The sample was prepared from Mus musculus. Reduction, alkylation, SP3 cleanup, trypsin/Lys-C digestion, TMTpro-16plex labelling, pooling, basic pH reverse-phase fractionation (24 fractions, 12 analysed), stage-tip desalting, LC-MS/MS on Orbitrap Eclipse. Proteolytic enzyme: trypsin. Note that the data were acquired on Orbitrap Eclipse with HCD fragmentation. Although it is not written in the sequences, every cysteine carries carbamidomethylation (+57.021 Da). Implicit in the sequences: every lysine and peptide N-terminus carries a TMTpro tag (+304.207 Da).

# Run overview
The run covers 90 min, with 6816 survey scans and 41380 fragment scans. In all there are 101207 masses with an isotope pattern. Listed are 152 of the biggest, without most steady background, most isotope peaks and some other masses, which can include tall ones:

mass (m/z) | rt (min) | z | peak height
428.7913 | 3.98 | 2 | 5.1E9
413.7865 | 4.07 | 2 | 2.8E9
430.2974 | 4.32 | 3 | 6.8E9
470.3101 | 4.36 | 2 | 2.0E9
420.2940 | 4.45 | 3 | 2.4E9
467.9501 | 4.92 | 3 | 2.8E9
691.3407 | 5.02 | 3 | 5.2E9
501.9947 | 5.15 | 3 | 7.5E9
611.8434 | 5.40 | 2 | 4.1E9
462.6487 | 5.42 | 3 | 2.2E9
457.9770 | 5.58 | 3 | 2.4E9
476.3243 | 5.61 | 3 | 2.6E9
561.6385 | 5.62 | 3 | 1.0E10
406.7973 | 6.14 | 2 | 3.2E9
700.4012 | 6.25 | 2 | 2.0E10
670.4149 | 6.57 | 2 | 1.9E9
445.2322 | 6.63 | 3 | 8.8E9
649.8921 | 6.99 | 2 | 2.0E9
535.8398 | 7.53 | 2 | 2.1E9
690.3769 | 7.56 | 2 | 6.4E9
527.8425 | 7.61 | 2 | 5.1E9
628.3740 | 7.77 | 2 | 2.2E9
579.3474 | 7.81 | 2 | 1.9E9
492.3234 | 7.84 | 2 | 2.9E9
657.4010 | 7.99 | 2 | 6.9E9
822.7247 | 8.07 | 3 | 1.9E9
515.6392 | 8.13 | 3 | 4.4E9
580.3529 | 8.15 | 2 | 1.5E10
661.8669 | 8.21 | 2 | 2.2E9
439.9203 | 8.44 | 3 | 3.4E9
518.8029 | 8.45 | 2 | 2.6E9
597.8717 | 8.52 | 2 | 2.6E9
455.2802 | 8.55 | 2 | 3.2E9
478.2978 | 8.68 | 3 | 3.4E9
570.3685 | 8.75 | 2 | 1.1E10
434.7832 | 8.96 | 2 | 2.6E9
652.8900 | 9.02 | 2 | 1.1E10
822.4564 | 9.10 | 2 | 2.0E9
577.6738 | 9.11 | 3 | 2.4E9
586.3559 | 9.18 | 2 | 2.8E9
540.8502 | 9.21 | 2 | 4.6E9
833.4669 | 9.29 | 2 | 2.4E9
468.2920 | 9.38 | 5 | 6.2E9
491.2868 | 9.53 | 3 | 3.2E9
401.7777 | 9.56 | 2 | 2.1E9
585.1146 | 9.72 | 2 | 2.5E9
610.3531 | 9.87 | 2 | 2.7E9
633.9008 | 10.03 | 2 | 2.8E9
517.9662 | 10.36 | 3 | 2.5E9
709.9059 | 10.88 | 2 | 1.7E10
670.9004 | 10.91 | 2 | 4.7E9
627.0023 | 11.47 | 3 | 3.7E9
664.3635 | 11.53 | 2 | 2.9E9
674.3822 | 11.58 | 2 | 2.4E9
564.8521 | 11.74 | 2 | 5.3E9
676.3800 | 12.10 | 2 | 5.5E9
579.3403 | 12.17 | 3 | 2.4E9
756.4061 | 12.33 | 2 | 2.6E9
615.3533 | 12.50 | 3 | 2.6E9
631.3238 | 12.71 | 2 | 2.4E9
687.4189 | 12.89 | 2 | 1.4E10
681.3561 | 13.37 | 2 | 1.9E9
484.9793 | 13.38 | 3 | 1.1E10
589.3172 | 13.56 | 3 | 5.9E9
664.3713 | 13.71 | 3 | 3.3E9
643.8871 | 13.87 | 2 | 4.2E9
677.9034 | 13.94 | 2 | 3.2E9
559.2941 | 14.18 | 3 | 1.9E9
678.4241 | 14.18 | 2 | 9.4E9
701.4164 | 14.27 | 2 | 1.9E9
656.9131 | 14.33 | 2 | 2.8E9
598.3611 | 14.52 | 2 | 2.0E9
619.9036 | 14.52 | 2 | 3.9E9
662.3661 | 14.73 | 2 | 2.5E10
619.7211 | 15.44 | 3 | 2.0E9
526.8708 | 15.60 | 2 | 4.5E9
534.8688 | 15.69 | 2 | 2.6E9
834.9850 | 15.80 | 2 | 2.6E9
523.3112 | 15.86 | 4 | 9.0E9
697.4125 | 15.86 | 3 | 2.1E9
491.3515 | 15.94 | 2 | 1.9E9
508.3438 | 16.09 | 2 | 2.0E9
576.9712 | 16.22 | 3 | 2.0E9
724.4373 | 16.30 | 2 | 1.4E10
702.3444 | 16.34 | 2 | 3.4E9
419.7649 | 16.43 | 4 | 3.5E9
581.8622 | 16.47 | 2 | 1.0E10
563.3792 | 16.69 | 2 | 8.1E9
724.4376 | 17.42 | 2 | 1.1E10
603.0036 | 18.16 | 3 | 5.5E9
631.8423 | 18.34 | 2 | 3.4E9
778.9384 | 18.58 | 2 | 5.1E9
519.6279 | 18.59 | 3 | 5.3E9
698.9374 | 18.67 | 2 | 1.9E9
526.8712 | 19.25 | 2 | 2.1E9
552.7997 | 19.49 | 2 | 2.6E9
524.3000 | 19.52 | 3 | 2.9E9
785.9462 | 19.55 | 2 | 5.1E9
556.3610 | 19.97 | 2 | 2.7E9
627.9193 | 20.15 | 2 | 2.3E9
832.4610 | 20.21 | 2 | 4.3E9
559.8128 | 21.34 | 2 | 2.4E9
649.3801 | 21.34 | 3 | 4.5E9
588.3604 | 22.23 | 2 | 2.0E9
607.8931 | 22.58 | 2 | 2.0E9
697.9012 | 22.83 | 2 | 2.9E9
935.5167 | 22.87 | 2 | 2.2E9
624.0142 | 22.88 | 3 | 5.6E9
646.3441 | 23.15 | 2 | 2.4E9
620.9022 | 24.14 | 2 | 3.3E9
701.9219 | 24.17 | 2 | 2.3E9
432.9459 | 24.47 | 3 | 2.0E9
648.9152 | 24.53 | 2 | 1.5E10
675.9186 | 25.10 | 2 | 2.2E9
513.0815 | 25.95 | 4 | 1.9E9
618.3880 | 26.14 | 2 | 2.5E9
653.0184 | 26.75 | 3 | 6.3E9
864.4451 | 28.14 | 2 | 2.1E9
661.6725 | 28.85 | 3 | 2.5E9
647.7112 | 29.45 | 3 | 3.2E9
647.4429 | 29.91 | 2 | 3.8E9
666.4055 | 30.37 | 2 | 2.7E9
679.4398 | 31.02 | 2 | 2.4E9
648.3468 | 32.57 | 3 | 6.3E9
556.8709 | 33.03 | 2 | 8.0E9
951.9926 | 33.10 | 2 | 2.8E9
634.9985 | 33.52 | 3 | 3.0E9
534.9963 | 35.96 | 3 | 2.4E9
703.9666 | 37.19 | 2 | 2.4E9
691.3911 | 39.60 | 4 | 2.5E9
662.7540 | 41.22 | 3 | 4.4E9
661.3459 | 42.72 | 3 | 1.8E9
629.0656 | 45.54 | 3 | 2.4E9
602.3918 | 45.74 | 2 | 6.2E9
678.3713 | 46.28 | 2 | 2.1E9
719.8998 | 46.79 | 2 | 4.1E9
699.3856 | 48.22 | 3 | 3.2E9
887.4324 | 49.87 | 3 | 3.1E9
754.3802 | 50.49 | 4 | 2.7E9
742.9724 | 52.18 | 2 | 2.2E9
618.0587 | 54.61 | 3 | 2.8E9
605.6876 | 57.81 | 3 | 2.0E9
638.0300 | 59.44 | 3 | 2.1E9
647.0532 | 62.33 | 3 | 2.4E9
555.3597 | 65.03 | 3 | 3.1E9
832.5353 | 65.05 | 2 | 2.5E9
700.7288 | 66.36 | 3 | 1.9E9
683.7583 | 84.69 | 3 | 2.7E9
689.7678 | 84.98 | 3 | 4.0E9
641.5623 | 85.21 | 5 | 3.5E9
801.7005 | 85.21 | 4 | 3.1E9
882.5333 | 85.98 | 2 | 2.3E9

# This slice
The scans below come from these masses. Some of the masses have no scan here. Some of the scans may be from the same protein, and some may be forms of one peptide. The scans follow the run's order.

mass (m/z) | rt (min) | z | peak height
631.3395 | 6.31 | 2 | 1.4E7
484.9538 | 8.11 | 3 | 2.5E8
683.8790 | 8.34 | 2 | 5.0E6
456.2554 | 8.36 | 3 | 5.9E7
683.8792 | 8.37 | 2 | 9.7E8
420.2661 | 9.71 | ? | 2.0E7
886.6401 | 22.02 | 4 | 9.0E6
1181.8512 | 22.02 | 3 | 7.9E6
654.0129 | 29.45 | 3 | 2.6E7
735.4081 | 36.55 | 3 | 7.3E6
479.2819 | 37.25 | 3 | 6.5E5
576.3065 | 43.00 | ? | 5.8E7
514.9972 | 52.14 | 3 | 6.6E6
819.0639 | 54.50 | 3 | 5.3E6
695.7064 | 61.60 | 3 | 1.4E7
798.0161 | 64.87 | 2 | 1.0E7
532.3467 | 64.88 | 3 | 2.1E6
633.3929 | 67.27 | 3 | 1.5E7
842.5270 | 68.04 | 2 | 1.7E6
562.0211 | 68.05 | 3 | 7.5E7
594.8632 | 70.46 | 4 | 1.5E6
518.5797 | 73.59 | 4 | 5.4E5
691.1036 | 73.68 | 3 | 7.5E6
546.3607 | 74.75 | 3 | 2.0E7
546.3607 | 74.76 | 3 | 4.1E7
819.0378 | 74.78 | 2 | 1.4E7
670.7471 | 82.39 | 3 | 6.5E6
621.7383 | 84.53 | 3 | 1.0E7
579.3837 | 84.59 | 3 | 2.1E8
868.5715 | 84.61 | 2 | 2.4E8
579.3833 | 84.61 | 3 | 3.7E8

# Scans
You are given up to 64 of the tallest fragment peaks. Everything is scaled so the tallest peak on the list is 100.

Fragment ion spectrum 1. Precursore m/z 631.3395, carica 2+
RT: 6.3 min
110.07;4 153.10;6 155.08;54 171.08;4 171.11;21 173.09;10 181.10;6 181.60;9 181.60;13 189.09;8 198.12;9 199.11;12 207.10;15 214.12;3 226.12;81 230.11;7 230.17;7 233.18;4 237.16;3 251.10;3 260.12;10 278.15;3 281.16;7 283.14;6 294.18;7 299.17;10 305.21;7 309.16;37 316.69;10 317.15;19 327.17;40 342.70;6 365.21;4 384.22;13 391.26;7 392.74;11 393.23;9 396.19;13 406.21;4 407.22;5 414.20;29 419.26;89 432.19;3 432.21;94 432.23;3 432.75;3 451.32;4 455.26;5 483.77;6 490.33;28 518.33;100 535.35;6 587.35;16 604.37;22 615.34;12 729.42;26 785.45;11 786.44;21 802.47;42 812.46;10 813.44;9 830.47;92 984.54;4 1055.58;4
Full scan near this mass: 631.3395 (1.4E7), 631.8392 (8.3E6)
Peak identities: 518.33 b2 | 432.21 y5 | 830.47 b5 | 419.26 b1 | 226.12 int. PGA | 155.08 int. PG | 802.47 a5 | 327.17 int. TPGA | 414.20 y5-H2O | 490.33 a2 | 729.42 b4 | 604.37 a3 | 171.11 int. PT-CO | 317.15 y4-H2O | 207.10 y2 | 199.11 int. PT | 615.34 b3-NH3 | 812.46 b5-H2O | 173.09 int. AT | 260.12 y3-H2O | 813.44 b5-NH3 | 189.09 y2-H2O | 230.11 int. GAT | 391.26 a1 | 305.21 tag ion | 181.10 int. PT-H2O | 984.54 b7 | 1055.58 b8 | 214.12 int. VN
Peptide call: NVNPTPGATS
ID confidence: firm, 99%
Protein: Selenide, water dikinase 1 (Sephs1, Q8BH69)

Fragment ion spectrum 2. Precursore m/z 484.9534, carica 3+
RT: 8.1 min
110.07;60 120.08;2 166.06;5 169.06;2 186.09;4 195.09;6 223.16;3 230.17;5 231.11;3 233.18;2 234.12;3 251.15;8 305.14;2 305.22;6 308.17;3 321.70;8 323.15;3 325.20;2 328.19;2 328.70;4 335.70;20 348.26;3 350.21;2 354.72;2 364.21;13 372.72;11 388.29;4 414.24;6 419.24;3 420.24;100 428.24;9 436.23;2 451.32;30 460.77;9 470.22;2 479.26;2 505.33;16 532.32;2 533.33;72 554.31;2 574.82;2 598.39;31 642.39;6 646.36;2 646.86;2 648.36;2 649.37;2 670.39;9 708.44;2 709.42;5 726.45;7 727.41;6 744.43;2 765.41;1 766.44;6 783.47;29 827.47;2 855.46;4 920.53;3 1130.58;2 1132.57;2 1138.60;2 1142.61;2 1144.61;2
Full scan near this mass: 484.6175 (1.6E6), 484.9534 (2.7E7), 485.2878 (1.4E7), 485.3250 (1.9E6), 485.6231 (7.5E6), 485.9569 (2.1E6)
Peak identities: 420.24 b1 | 533.33 b2 | 110.07 imm. H | 598.39 y2 | 451.32 y1 | 783.47 y4 | 335.70 b3++ | 505.33 a2 | 364.21 b4++ | 460.77 y5++ | 428.24 b5++ | 670.39 b3 | 251.15 int. IH | 726.45 y3 | 305.22 tag ion | 727.41 b4 | 642.39 a3 | 195.09 int. HG | 766.44 y4-NH3 | 709.42 y3-NH3 | 855.46 b5 | 186.09 int. GQ | 308.17 int. IHG | 323.15 int. HGQ | 920.53 y5 | 223.16 int. IH-CO | 120.08 imm. F | 436.23 int. IHGQ | 708.44 y3-H2O | 827.47 a5 | 470.22 int. HGQF
Peptide call: DIHGQFK
ID confidence: firm, 99%
Protein: Protein transport protein Sec23A (Sec23a, Q01405)

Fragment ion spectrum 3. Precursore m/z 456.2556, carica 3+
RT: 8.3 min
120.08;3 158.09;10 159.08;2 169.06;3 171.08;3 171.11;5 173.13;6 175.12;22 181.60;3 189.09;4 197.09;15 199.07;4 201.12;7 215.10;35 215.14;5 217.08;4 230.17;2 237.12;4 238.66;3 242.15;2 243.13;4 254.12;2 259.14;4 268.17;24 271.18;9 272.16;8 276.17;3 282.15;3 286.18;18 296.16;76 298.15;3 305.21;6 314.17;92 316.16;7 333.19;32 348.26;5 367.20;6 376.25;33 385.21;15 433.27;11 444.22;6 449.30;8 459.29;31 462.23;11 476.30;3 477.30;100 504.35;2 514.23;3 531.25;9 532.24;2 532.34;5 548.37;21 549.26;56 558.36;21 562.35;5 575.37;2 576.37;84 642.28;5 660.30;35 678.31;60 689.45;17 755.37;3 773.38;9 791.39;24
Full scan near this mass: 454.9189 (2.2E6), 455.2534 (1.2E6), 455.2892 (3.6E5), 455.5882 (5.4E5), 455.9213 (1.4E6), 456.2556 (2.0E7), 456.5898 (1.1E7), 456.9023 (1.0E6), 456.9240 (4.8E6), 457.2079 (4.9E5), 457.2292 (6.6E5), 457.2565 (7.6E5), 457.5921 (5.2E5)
Peak identities: 477.30 b2 | 576.37 b3 | 678.31 y6 | 549.26 y5 | 660.30 y6-H2O | 376.25 b1 | 333.19 y3 | 459.29 b2-H2O | 791.39 y7 | 175.12 y1 | 558.36 b3-H2O | 548.37 a3 | 689.45 b4 | 462.23 y4 | 158.09 y1-NH3 | 773.38 y7-H2O | 531.25 y5-H2O | 449.30 a2 | 316.16 y3-NH3 | 201.12 int. TV | 305.21 tag ion | 173.13 int. TV-CO | 444.22 y4-H2O | 215.14 int. LE-CO | 348.26 a1 | 243.13 int. LE | 217.08 int. ES | 199.07 int. ES-H2O | 189.09 int. ES-CO | 259.14 y2-NH3 | 276.17 y2 | 532.24 y5-NH3 | 159.08 int. GT
Peptide call: ATVLESEGTR
ID confidence: firm, 99%
Protein: Stomatin-like protein 2, mitochondrial (Stoml2, Q99JB2)

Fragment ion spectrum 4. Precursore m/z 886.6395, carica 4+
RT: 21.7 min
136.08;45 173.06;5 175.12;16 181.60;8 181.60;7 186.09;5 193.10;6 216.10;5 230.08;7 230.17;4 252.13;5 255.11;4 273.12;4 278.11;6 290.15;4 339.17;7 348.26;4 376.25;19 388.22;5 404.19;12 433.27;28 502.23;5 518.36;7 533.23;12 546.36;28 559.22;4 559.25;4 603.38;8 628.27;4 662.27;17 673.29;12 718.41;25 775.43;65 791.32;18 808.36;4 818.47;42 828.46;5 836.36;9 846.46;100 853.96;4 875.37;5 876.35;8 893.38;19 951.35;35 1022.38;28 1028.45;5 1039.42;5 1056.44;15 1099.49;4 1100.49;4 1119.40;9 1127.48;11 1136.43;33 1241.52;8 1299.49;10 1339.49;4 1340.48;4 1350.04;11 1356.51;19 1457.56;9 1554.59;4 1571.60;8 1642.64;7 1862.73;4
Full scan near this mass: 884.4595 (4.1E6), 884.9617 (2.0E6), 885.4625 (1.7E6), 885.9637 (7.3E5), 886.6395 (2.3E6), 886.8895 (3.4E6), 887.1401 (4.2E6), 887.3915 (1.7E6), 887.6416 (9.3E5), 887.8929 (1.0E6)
Peak identities: 846.46 b7 | 775.43 b6 | 136.08 imm. Y | 818.47 a7 | 951.35 y7 | 1136.43 y9 | 546.36 b3 | 1022.38 y8 | 433.27 b2 | 718.41 b5 | 1356.51 y11 | 376.25 b1 | 791.32 y6 | 662.27 y5 | 175.12 y1 | 533.23 y4 | 404.19 y3 | 1299.49 y10 | 1119.40 y9-NH3 | 1457.56 y12 | 1571.60 y13 | 603.38 b4 | 518.36 a3 | 230.08 int. ND | 1642.64 y14 | 339.17 int. PPGS | 278.11 int. NY | 502.23 int. PPGSY | 252.13 int. PPG | 216.10 int. NT | 173.06 int. GD | 186.09 int. AN | 828.46 b7-H2O | 290.15 y2 | 1862.73 y16 | 348.26 a1 | 1340.48 y11-NH3 isotope | 273.12 y2-NH3 | 559.25 int. PPGSYG | 1554.59 y13-NH3 | 1339.49 y11-NH3
Peptide call: AGLGDGAPPGSYGNYGYANTGYNACEEENDR
ID confidence: firm, 99%
Protein: BET1 homolog (Bet1, O35623)

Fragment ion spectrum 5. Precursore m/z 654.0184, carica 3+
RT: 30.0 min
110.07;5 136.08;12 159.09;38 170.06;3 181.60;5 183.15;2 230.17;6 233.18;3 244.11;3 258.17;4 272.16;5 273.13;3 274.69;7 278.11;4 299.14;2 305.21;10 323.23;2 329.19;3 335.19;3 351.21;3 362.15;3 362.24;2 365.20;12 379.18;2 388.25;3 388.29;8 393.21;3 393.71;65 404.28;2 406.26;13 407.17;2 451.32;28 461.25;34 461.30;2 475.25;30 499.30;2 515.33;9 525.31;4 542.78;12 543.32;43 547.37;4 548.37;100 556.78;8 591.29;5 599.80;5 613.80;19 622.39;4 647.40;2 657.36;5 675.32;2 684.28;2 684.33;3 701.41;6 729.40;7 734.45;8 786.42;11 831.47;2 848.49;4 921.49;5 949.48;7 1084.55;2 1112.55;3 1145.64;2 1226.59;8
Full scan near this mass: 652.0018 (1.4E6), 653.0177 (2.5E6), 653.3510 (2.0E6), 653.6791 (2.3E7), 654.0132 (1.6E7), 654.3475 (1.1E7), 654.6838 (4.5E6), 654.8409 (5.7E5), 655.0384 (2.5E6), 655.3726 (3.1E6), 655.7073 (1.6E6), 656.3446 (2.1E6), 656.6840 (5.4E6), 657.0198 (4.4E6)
Peak identities: 548.37 y2 | 393.71 b4++ | 543.32 b2 | 159.09 imm. W | 475.25 b5++ | 451.32 y1 | 613.80 b7++ | 406.26 b1 | 136.08 imm. Y | 365.20 b3++ | 786.42 b4 | 305.21 tag ion | 515.33 a2 | 556.78 b6++ | 734.45 y3 | 1226.59 b7 | 949.48 b5 | 274.69 y2++ | 729.40 b3 | 701.41 a3 | 272.16 b2++ | 110.07 imm. H | 921.49 a5 | 525.31 b2-H2O | 278.11 int. YN | 848.49 y4 | 244.11 int. WG | 1112.55 b6 | 407.17 int. WGY | 1084.55 a6 | 831.47 y4-NH3
Peptide call: THWGYYNWPK
ID confidence: firm, 99%
Protein: Proteasome activator complex subunit 4 (Psme4, Q5SSW2)

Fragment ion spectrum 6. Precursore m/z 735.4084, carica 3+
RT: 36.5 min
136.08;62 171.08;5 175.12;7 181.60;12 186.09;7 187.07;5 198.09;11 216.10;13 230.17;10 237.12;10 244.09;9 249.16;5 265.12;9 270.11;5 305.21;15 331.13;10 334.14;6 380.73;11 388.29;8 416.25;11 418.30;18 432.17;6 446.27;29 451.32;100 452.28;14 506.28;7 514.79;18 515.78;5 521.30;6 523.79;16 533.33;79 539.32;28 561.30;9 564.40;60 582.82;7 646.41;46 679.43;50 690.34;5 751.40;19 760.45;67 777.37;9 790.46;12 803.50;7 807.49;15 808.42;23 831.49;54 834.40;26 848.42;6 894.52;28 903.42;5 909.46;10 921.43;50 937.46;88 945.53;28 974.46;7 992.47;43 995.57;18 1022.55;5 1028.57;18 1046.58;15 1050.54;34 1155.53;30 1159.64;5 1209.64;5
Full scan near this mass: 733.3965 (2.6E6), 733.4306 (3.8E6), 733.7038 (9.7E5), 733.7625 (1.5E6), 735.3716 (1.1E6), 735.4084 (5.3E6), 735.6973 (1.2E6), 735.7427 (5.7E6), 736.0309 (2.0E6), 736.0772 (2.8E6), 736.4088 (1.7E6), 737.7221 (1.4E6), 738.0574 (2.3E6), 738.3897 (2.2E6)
Peak identities: 451.32 y1 | 533.33 b2 | 760.45 b4 | 136.08 imm. Y | 564.40 y2 | 831.49 b5 | 679.43 y3 | 646.41 b3 | 945.53 b6 | 894.52 y5 | 418.30 b1 | 995.57 y6 | 1028.57 b7-H2O | 807.49 y4 | 305.21 tag ion | 1046.58 b7 | 216.10 int. NT | 790.46 y4-NH3 | 198.09 int. NT-H2O | 331.13 int. SQD | 237.12 int. TY-CO | 265.12 int. TY | 244.09 int. QD | 803.50 a5 | 186.09 int. NA | 432.17 int. TSQD | 1209.64 b8
Peptide call: LDINANTYTSQDLK
ID confidence: firm, 99%
Protein: Nucleotide exchange factor SIL1 (Sil1, Q9EPK6)

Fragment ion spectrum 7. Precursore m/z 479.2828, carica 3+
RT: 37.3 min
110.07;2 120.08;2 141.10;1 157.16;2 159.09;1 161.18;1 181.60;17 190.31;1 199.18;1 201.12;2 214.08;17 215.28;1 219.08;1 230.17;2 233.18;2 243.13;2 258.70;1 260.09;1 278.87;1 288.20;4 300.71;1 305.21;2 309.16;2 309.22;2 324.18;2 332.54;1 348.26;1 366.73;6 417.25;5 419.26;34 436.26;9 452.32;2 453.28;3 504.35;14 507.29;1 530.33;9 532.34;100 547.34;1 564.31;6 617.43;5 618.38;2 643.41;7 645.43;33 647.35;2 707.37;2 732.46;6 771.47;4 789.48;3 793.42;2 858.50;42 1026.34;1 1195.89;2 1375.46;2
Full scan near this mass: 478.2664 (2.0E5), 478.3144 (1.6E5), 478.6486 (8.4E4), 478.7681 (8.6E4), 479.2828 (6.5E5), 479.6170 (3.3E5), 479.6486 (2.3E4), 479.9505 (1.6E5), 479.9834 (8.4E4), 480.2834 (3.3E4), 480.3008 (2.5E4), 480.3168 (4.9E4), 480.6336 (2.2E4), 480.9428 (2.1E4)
Peak identities: 530.33 y4 | 436.26 b1 | 643.41 y5 | 564.31 b2 | 417.25 y3 | 288.20 y2 | 771.47 y6 | 647.35 b3-H2O | 305.21 tag ion | 793.42 b4
Peptide call: MQTQLLELR
ID confidence: good, 90%
Protein: GRIP1-associated protein 1 (Gripap1, Q8VD04)

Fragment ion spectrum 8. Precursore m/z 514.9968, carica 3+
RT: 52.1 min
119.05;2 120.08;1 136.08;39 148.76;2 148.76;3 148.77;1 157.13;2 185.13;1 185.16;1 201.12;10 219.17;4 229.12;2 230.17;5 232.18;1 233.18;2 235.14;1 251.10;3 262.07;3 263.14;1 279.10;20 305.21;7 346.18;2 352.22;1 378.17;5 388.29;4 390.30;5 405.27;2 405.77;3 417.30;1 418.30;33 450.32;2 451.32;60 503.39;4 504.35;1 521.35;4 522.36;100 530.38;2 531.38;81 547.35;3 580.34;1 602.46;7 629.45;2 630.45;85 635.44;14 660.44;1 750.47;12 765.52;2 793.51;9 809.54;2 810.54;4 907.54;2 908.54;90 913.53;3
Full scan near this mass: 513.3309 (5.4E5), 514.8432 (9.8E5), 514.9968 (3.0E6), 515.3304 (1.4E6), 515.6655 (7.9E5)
Peak identities: 522.36 y2 | 908.54 b5 | 630.45 b3 | 531.38 b2 | 451.32 y1 | 136.08 imm. Y | 418.30 b1 | 279.10 int. YD | 635.44 y3 | 750.47 y4 | 201.12 int. DI-CO | 793.51 b4 | 305.21 tag ion | 602.46 a3 | 390.30 a1 | 378.17 int. VYD | 503.39 a2 | 913.53 y5 | 251.10 int. YD-CO | 229.12 int. DI | 765.52 a4 | 157.13 int. IA-CO | 235.14 int. VY-CO | 263.14 int. VY | 185.13 int. IA | 504.35 y2-H2O
Peptide call: LLVYDIAK
ID confidence: firm, 99%
Protein: Ras-related protein Rab-11B (Rab11b, P46638) (or a close relative)

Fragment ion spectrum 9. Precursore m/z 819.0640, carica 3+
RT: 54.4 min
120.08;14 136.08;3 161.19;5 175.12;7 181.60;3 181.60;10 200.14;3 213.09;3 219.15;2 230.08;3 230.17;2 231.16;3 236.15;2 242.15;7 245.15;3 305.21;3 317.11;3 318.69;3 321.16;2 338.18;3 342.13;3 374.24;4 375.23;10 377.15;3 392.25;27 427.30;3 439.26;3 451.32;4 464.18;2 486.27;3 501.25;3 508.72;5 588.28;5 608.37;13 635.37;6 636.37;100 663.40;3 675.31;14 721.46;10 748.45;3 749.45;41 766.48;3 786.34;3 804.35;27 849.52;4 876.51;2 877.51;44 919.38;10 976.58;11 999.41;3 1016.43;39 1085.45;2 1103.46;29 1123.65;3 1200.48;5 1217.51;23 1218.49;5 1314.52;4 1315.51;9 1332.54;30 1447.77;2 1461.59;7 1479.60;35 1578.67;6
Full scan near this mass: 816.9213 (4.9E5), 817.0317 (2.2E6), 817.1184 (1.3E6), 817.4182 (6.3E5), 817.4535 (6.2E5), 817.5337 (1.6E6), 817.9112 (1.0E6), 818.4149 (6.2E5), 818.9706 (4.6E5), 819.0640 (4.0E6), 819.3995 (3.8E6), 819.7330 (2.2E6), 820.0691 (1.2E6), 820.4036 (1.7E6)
Peak identities: 636.37 b3 | 877.51 b5 | 749.45 b4 | 1016.43 y8 | 1479.60 y12 | 1332.54 y11 | 1103.46 y9 | 804.35 y6 | 392.25 b1 | 1217.51 y10 | 675.31 y5 | 120.08 imm. F | 608.37 a3 | 976.58 b6 | 919.38 y7 | 721.46 a4 | 1315.51 y11-NH3 | 242.15 int. LQ | 1461.59 y12-H2O | 175.12 y1 | 1578.67 y13 | 508.72 y8++ | 588.28 y4 | 1200.48 y10-NH3 | 849.52 a5 | 1314.52 y11-H2O | 338.18 y2 | 501.25 y3 | 342.13 int. PDE | 486.27 int. PFLQ | 1123.65 b7 | 213.09 int. PD | 136.08 imm. Y | 317.11 int. N[+0.9840]NS | 786.34 y6-H2O | 230.08 int. N[+0.9840]N | 999.41 y8-NH3 | 377.15 int. FN[+0.9840]N | 305.21 tag ion | 1085.45 y9-H2O | 321.16 y2-NH3 | 464.18 int. FN[+0.9840]NS
Peptide call: SPFLQVFN[+0.9840]NSPDESSYYR
ID confidence: fair, 75%
Also possible: SPFLQVFNN[+0.9840]SPDESSYYR - speculative, 25%
Protein: Protein transport protein Sec23A (Sec23a, Q01405) (or a close relative)

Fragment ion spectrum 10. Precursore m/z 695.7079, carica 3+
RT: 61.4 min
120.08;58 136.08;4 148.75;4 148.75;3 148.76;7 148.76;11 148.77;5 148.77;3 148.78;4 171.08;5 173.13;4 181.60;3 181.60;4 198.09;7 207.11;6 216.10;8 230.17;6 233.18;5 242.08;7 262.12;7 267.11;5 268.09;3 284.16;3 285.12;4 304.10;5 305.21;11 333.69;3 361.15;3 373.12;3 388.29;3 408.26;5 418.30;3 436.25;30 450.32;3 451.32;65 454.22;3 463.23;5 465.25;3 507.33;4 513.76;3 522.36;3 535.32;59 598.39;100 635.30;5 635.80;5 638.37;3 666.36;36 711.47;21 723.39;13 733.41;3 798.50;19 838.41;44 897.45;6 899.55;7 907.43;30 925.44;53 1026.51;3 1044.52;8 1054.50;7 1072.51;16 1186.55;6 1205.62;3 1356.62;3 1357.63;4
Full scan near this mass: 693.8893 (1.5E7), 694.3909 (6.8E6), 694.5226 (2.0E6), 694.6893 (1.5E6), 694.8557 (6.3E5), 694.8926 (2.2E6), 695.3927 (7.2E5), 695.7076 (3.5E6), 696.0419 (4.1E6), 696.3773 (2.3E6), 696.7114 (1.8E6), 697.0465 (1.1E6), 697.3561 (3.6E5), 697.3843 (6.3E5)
Peak identities: 598.39 y2 | 451.32 y1 | 535.32 b2 | 120.08 imm. F | 925.44 b6 | 838.41 b5 | 666.36 b3 | 907.43 b6-H2O | 436.25 b1 | 711.47 y3 | 798.50 y4 | 1072.51 b7 | 723.39 b4 | 305.21 tag ion | 216.10 int. NT | 1044.52 a7 | 262.12 int. FN | 899.55 y5 | 1054.50 b7-H2O | 198.09 int. NT-H2O | 1186.55 b8 | 897.45 a6 | 304.10 int. MGD | 408.26 a1 | 1357.63 b10-H2O isotope | 507.33 a2 | 1356.62 b10-H2O | 638.37 a3
Peptide call: MVMGDSFNTSLFK
ID confidence: firm, 99%
Protein: Protein transport protein Sec23A (Sec23a, Q01405) (or a close relative)

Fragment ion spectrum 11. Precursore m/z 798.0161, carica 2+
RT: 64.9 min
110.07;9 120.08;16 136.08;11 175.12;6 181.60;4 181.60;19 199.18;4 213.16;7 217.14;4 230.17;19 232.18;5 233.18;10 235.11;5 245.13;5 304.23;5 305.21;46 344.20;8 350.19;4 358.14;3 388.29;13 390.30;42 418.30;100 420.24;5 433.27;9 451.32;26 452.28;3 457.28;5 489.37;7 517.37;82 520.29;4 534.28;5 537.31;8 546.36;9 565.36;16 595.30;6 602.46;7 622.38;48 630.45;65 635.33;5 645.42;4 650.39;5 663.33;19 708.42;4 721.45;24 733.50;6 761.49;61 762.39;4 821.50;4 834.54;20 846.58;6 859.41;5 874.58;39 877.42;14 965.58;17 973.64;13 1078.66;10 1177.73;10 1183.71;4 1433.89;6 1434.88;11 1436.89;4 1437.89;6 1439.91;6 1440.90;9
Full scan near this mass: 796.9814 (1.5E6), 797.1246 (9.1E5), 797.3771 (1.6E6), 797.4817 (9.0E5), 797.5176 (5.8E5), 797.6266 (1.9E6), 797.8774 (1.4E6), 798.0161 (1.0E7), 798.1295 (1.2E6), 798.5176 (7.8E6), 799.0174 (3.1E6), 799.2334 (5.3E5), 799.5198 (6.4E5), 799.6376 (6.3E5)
Peak identities: 418.30 b1 | 517.37 b2 | 630.45 b3 | 761.49 b4 | 622.38 y3 | 305.21 tag ion | 390.30 a1 | 874.58 b5 | 451.32 y1 | 721.45 y4 | 834.54 y5 | 965.58 y6 | 565.36 y2 | 973.64 b6 | 1078.66 y7 | 1177.73 y8 | 344.20 int. VIM | 602.46 a3 | 489.37 a2 | 213.16 int. VI | 846.58 a5 | 733.50 a4 | 245.13 int. IM | 457.28 int. VIML | 217.14 int. IM-CO
Peptide call: IVIMLVGNK
ID confidence: firm, 99%
Protein: Ras-related protein Rab-11B (Rab11b, P46638) (or a close relative)

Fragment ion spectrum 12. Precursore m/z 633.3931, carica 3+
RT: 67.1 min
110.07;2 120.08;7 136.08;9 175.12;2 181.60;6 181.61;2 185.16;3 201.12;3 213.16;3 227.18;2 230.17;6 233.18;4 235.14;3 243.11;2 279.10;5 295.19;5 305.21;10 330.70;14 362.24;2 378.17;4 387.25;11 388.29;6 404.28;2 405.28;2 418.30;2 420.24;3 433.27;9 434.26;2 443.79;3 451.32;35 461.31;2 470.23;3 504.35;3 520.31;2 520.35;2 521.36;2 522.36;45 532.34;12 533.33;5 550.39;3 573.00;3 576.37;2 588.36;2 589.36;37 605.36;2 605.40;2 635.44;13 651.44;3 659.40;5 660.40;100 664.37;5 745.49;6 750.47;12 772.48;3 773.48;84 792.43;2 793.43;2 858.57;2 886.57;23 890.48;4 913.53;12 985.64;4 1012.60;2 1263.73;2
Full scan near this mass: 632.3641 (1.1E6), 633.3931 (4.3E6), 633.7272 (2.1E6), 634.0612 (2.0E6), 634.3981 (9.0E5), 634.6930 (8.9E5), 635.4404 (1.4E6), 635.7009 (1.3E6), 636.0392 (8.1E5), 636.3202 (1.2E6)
Relative to scan 8, the neutral mass is about 355.19 Da heavier. Shared peaks include scan 8's y1, y2, y3, y4 and y5. Moved by the same mass: scan 8's b1 to 773.48 (b6 here), b2 to 886.57 (b7 here), b3 to 985.64 (b8 here), b5 to 1263.73 (b10 here).
Peak identities: 660.40 b5 | 773.48 b6 | 522.36 y2 | 589.36 b4 | 451.32 y1 | 886.57 b7 | 635.44 y3 | 750.47 y4 | 532.34 b3 | 913.53 y5 | 305.21 tag ion | 433.27 b2 | 136.08 imm. Y | 745.49 a6 | 279.10 int. YD | 378.17 int. VYD | 985.64 b8 | 185.16 int. LV-CO | 504.35 a3 | 213.16 int. LV | 858.57 a7 | 1263.73 b10 | 362.24 b1 | 1012.60 y6 | 227.18 int. LL | 405.28 a2
Peptide call: GAVGALLVYDIAK
ID confidence: firm, 99%
Protein: Ras-related protein Rab-11B (Rab11b, P46638) (or a close relative)

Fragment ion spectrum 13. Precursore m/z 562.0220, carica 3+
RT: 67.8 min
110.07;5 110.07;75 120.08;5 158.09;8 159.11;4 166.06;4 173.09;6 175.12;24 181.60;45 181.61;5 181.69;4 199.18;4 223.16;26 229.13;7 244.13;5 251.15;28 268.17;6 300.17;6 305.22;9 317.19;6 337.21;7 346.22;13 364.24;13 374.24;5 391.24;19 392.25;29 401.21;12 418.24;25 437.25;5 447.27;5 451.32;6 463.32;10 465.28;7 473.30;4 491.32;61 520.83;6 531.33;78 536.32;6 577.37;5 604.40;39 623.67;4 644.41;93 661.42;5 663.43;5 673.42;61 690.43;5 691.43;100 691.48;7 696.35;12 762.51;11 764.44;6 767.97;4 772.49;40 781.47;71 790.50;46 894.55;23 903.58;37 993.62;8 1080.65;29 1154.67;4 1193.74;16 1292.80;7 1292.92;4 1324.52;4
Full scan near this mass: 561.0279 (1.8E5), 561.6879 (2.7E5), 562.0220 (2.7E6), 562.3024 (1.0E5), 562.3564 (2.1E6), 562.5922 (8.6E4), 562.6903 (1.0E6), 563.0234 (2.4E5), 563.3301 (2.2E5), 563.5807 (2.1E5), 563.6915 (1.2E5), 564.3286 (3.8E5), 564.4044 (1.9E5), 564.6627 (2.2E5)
Peak identities: 691.43 b4 | 644.41 y6 | 531.33 y5 | 110.07 imm. H | 781.47 y7 | 673.42 b4-H2O | 491.32 b2 | 790.50 b5 | 772.49 b5-H2O | 604.40 b3 | 903.58 b6 | 392.25 b1 | 1080.65 y10 | 251.15 int. IH | 223.16 int. IH-CO | 418.24 y4 | 175.12 y1 | 894.55 y8 | 391.24 y7++ | 1193.74 y11 | 364.24 int. IHL | 401.21 y4-NH3 | 762.51 a5 | 463.32 a2 | 305.22 tag ion | 158.09 y1-NH3 | 993.62 y9 | 1292.80 y12 | 465.28 int. HLIT | 229.13 y2-NH3 | 520.83 b7++ | 764.44 y7-NH3 | 300.17 y3-NH3 | 317.19 y3 | 173.09 int. TA | 437.25 int. SVIH | 663.43 a4 | 577.37 b8++ | 244.13 int. TAA | 473.30 b2-H2O
Peptide call: SVISVIHLITAAR
ID confidence: firm, 99%
Protein: CDP-diacylglycerol--inositol 3-phosphatidyltransferase (Cdipt, Q8VDP6)

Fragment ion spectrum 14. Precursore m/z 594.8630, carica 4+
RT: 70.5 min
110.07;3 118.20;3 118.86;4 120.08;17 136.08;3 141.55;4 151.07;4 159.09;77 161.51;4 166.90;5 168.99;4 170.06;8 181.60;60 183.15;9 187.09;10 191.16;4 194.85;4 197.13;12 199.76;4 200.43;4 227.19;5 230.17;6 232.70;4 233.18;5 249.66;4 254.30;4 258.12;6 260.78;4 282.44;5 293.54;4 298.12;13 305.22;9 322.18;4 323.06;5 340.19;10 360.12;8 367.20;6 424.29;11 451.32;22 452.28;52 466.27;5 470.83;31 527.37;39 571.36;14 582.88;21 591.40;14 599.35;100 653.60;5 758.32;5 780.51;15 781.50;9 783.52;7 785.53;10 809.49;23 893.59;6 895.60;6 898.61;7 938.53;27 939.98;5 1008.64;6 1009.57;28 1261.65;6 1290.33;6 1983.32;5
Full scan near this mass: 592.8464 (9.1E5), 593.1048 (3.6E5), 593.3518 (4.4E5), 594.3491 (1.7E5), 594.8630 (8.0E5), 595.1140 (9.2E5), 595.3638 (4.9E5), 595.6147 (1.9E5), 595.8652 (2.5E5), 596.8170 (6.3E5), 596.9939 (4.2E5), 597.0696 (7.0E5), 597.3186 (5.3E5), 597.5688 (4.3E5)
Peak identities: 599.35 b2 | 159.09 imm. W | 452.28 b1 | 527.37 y4++ | 470.83 y3++ | 1009.57 b6 | 938.53 b5 | 809.49 b4 | 451.32 y1 | 582.88 y5-NH3++ | 120.08 imm. F | 591.40 y5++ | 571.36 a2 | 424.29 a1 | 340.19 int. PLE | 781.50 a4 | 305.22 tag ion | 258.12 int. AW | 322.18 int. PLE-H2O
Peptide call: FFPLEAWQIGKK
ID confidence: firm, 99%
Protein: D-dopachrome decarboxylase (Ddt, O35215)

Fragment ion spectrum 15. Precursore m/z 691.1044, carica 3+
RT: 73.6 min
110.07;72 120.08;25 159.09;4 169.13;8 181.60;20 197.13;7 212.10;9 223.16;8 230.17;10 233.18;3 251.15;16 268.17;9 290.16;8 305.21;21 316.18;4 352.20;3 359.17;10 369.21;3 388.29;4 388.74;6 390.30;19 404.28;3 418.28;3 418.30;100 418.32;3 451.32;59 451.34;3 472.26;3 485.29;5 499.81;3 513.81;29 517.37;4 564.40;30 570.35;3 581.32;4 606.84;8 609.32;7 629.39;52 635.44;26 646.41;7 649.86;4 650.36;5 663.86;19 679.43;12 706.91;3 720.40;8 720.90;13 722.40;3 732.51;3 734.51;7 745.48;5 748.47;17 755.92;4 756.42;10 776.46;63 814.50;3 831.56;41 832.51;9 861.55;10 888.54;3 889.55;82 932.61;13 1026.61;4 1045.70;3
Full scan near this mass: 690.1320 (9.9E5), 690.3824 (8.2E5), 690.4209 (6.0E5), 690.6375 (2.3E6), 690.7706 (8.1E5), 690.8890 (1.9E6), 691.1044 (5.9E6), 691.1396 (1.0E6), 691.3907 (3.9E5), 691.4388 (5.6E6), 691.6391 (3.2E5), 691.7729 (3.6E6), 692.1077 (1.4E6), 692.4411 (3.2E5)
Peak identities: 418.30 b1 | 889.55 b5 | 110.07 imm. H | 776.46 b4 | 451.32 y1 | 629.39 b3 | 831.56 y5 | 564.40 y2 | 513.81 b6++ | 635.44 y3 | 120.08 imm. F | 305.21 tag ion | 390.30 a1 | 748.47 a4 | 251.15 int. LH | 932.61 y6 | 359.17 int. PNF | 861.55 a5 | 268.17 int. PVA | 212.10 int. PN | 169.13 int. PV-CO | 223.16 int. LH-CO | 734.51 y4 | 609.32 int. PNFLH | 197.13 int. PV | 1026.61 b6 | 570.35 b7++ | 369.21 int. TPVA | 722.40 int. PNFLHL | 352.20 int. HLT | 1045.70 y7 | 472.26 int. PNFL
Peptide call: IPNFLHLTPVAIK
ID confidence: firm, 99%
Protein: Small ribosomal subunit protein mS35 (Mrps35, Q8BJZ4)

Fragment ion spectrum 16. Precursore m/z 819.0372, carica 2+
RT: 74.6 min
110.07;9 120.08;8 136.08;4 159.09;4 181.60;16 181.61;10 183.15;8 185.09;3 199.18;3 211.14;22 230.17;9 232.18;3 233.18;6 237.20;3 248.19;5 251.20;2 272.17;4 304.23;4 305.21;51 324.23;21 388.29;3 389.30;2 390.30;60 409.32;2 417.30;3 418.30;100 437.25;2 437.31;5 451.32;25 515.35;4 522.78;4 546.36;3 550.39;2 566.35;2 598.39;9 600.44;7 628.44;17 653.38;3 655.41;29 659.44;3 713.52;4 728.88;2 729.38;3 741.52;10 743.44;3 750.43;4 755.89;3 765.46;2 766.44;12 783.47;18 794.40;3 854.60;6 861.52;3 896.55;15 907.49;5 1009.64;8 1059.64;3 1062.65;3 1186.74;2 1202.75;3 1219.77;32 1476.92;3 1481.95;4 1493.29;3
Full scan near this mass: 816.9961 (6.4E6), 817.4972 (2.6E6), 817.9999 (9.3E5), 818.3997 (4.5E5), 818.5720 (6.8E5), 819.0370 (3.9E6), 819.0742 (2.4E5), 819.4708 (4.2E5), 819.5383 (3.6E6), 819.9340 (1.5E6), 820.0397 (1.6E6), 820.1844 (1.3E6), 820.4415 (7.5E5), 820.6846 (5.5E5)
Peak identities: 418.30 b1 | 390.30 a1 | 305.21 tag ion | 1219.77 y8 | 655.41 y3 | 451.32 y1 | 211.14 int. PL | 324.23 int. PLI | 783.47 y4 | 628.44 b3 | 896.55 y5 | 766.44 y4-NH3 | 741.52 b4 | 598.39 y2 | 183.15 int. PL-CO | 120.08 imm. F | 1009.64 y6 | 600.44 a3 | 854.60 b5 | 437.31 int. PLII | 515.35 b2 | 713.52 a4 | 1202.75 y8-NH3 | 765.46 y4-H2O | 1186.74 b8
Peptide call: IPLIIQGFK
ID confidence: firm, 99%
Protein: Selenide, water dikinase 1 (Sephs1, Q8BH69)

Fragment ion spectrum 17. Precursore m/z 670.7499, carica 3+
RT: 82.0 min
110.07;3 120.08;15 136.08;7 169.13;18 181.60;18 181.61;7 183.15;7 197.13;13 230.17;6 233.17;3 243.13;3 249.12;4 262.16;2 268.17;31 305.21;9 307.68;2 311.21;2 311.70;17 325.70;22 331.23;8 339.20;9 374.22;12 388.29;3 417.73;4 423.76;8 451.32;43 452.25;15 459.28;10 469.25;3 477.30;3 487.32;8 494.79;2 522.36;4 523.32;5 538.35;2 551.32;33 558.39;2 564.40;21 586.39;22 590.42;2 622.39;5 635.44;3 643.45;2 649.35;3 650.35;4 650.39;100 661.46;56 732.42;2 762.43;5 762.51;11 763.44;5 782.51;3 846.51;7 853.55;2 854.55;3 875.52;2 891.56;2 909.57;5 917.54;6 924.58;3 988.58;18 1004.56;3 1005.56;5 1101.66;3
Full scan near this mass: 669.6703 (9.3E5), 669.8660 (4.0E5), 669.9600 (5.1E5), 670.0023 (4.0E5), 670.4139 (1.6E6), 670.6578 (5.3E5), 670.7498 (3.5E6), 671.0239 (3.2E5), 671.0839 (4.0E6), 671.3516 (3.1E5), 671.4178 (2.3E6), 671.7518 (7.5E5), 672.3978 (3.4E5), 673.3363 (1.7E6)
Peak identities: 650.39 b3 | 661.46 y3 | 451.32 y1 | 551.32 b2 | 268.17 int. PVA | 586.39 b3-CH4SO | 564.40 y2 | 988.58 b7 | 169.13 int. VP-CO | 120.08 imm. F | 452.25 b1 | 197.13 int. VP | 762.51 y4 | 339.20 int. PVAA | 305.21 tag ion | 487.32 b2-CH4SO | 331.23 y3++ | 846.51 b5 | 917.54 b6 | 622.39 a3 | 909.57 y5 | 523.32 a2 | 249.12 int. FT | 1101.66 b8 | 924.58 b7-CH4SO | 782.51 b5-CH4SO | 643.45 y3-H2O | 853.55 b6-CH4SO | 891.56 y5-H2O
Peptide call: M[+15.9949]VVPVAALFTPLK
ID confidence: firm, 99%
Protein: Protein transport protein Sec23A (Sec23a, Q01405)

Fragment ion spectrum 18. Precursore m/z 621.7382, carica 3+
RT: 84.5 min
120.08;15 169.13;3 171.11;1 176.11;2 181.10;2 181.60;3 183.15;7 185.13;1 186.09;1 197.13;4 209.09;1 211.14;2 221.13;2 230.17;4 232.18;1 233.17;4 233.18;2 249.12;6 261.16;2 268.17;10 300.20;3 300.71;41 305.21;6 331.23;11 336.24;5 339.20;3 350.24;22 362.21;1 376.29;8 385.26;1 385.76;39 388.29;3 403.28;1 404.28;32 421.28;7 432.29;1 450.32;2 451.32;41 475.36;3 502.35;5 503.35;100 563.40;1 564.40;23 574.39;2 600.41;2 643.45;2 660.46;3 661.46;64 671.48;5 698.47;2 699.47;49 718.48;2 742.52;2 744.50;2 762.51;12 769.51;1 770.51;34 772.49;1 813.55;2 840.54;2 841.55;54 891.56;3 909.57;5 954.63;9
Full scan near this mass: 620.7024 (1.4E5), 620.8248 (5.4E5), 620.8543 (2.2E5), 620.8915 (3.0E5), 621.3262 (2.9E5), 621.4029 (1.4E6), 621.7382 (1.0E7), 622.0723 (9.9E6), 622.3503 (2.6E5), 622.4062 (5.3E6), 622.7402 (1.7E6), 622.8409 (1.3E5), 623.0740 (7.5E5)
Compared with scan 17, the neutral mass is about 147.04 Da lighter. Shared peaks include that scan's y1, y2, y3, y3++, y4 and y5. Shifted by that mass: scan 17's b2 to 404.28 (b1 here), b3 to 503.35 (b2 here), b5 to 699.47 (b4 here), b6 to 770.51 (b5 here), b7 to 841.55 (b6 here).
Peak identities: 503.35 b2 | 661.46 y3 | 841.55 b6 | 699.47 b4 | 451.32 y1 | 770.51 b5 | 404.28 b1 | 564.40 y2 | 120.08 imm. F | 762.51 y4 | 331.23 y3++ | 268.17 int. PVA | 954.63 b7 | 376.29 a1 | 183.15 int. PL-CO | 305.21 tag ion | 249.12 int. FT | 909.57 y5 | 671.48 a4 | 197.13 int. VP | 233.17 int. LF-CO | 475.36 a2 | 891.56 y5-H2O | 169.13 int. VP-CO | 339.20 int. PVAA | 211.14 int. PL | 813.55 a6 | 643.45 y3-H2O | 742.52 a5 | 261.16 int. LF | 600.41 b3 | 221.13 int. FT-CO | 744.50 y4-H2O | 171.11 int. VA | 362.21 int. LFT | 185.13 int. AL
Peptide call: VVPVAALFTPLK
ID confidence: firm, 99%
Protein: Protein transport protein Sec23A (Sec23a, Q01405)

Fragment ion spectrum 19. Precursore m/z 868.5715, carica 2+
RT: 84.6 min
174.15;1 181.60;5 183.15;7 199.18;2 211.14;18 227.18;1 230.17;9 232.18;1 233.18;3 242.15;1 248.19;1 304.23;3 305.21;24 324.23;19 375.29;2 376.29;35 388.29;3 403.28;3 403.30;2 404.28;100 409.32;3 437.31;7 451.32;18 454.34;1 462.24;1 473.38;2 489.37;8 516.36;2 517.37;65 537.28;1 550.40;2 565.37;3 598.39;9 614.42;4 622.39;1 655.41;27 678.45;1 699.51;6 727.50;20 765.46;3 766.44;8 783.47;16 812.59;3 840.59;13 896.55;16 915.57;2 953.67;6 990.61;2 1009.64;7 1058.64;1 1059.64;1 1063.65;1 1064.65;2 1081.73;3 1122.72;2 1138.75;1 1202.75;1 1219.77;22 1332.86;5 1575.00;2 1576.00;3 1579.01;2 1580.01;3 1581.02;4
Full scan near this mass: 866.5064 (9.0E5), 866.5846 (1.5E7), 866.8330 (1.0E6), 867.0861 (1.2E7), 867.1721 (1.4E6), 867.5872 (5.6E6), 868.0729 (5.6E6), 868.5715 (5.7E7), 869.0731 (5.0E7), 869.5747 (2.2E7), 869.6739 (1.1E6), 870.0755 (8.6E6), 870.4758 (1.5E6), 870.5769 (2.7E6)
Relative to scan 16, the neutral mass is about 99.07 Da heavier. Recurring here: scan 16's y1, y2, y3, y4, y5, y6 and y8. Moved by the same mass: scan 16's b1 to 517.37 (b2 here), b2 to 614.42 (b3 here), b3 to 727.50 (b4 here), b4 to 840.59 (b5 here), b5 to 953.67 (b6 here).
Peak identities: 404.28 b1 | 517.37 b2 | 376.29 a1 | 655.41 y3 | 305.21 tag ion | 1219.77 y8 | 727.50 b4 | 324.23 int. IPL | 451.32 y1 | 211.14 int. IP | 896.55 y5 | 783.47 y4 | 840.59 b5 | 598.39 y2 | 489.37 a2 | 766.44 y4-NH3 | 183.15 int. IP-CO | 1009.64 y6 | 437.31 int. IPLI | 699.51 a4 | 953.67 b6 | 1332.86 y9 | 614.42 b3 | 765.46 y4-H2O | 812.59 a5 | 1081.73 b7 | 565.37 int. PLIIQ | 199.18 int. LI-CO | 1122.72 y7 | 622.39 int. PLIIQG | 227.18 int. LI | 1202.75 y8-NH3 | 242.15 int. IQ | 1138.75 b8
Peptide call: VIPLIIQGFK
ID confidence: firm, 99%
Protein: Selenide, water dikinase 1 (Sephs1, Q8BH69)

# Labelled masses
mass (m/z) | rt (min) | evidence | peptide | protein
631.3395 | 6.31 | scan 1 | NVNPTPGATS | Sephs1
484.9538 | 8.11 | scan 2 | DIHGQFK | Sec23a
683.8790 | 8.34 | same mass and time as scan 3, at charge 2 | ATVLESEGTR | Stoml2
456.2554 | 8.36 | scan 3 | ATVLESEGTR | Stoml2
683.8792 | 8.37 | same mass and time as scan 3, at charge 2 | ATVLESEGTR | Stoml2
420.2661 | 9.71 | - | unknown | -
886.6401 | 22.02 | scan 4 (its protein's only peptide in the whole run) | AGLGDGAPPGSYGNYGYANTGYNACEEENDR | Bet1 (rests on one peptide)
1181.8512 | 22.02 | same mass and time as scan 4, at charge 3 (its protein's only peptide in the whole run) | AGLGDGAPPGSYGNYGYANTGYNACEEENDR | Bet1 (rests on one peptide)
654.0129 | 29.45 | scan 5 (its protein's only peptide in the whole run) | THWGYYNWPK | Psme4 (rests on one peptide)
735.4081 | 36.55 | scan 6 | LDINANTYTSQDLK | Sil1
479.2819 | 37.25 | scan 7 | MQTQLLELR | Gripap1
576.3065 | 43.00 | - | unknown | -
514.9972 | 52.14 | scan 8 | LLVYDIAK | Rab11b (or a close relative)
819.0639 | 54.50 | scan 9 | SPFLQVFN[+0.9840]NSPDESSYYR (site uncertain) | Sec23a (or a close relative)
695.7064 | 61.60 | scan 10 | MVMGDSFNTSLFK | Sec23a (or a close relative)
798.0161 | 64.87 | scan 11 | IVIMLVGNK | Rab11b (or a close relative)
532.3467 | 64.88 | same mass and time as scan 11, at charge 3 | IVIMLVGNK | Rab11b (or a close relative)
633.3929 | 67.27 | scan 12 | GAVGALLVYDIAK | Rab11b (or a close relative)
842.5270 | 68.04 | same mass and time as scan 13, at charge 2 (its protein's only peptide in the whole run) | SVISVIHLITAAR | Cdipt (rests on one peptide)
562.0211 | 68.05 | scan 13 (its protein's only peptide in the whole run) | SVISVIHLITAAR | Cdipt (rests on one peptide)
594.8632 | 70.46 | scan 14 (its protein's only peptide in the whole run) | FFPLEAWQIGKK | Ddt (rests on one peptide)
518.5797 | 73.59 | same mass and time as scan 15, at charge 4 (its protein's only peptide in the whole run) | IPNFLHLTPVAIK | Mrps35 (rests on one peptide)
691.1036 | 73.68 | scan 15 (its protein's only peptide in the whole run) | IPNFLHLTPVAIK | Mrps35 (rests on one peptide)
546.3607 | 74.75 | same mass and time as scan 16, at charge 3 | IPLIIQGFK | Sephs1
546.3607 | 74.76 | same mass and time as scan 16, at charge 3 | IPLIIQGFK | Sephs1
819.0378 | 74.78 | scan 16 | IPLIIQGFK | Sephs1
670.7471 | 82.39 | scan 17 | M[+15.9949]VVPVAALFTPLK | Sec23a
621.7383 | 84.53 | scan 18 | VVPVAALFTPLK | Sec23a
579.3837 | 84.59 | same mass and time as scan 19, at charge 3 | VIPLIIQGFK | Sephs1
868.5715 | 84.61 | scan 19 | VIPLIIQGFK | Sephs1
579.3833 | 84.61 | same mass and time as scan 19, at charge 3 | VIPLIIQGFK | Sephs1

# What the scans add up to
- Scans 1, 16 and 19: 3 peptides of Selenide, water dikinase 1 (Sephs1, Q8BH69). These scans cover residues 140-149 and 383-392 of its 392 residues.
- Scans 2, 9, 10, 17 and 18: 5 peptides of Protein transport protein Sec23A (Sec23a, Q01405). These scans cover residues 34-46, 371-383, 393-399 and 587-604 of its 765 residues. 2 of the peptides could also come from a close relative.
- Scans 8, 11 and 12: 3 peptides of Ras-related protein Rab-11B (Rab11b, P46638). These scans cover residues 83-95 and 117-125 of its 218 residues. Each could also come from a close relative.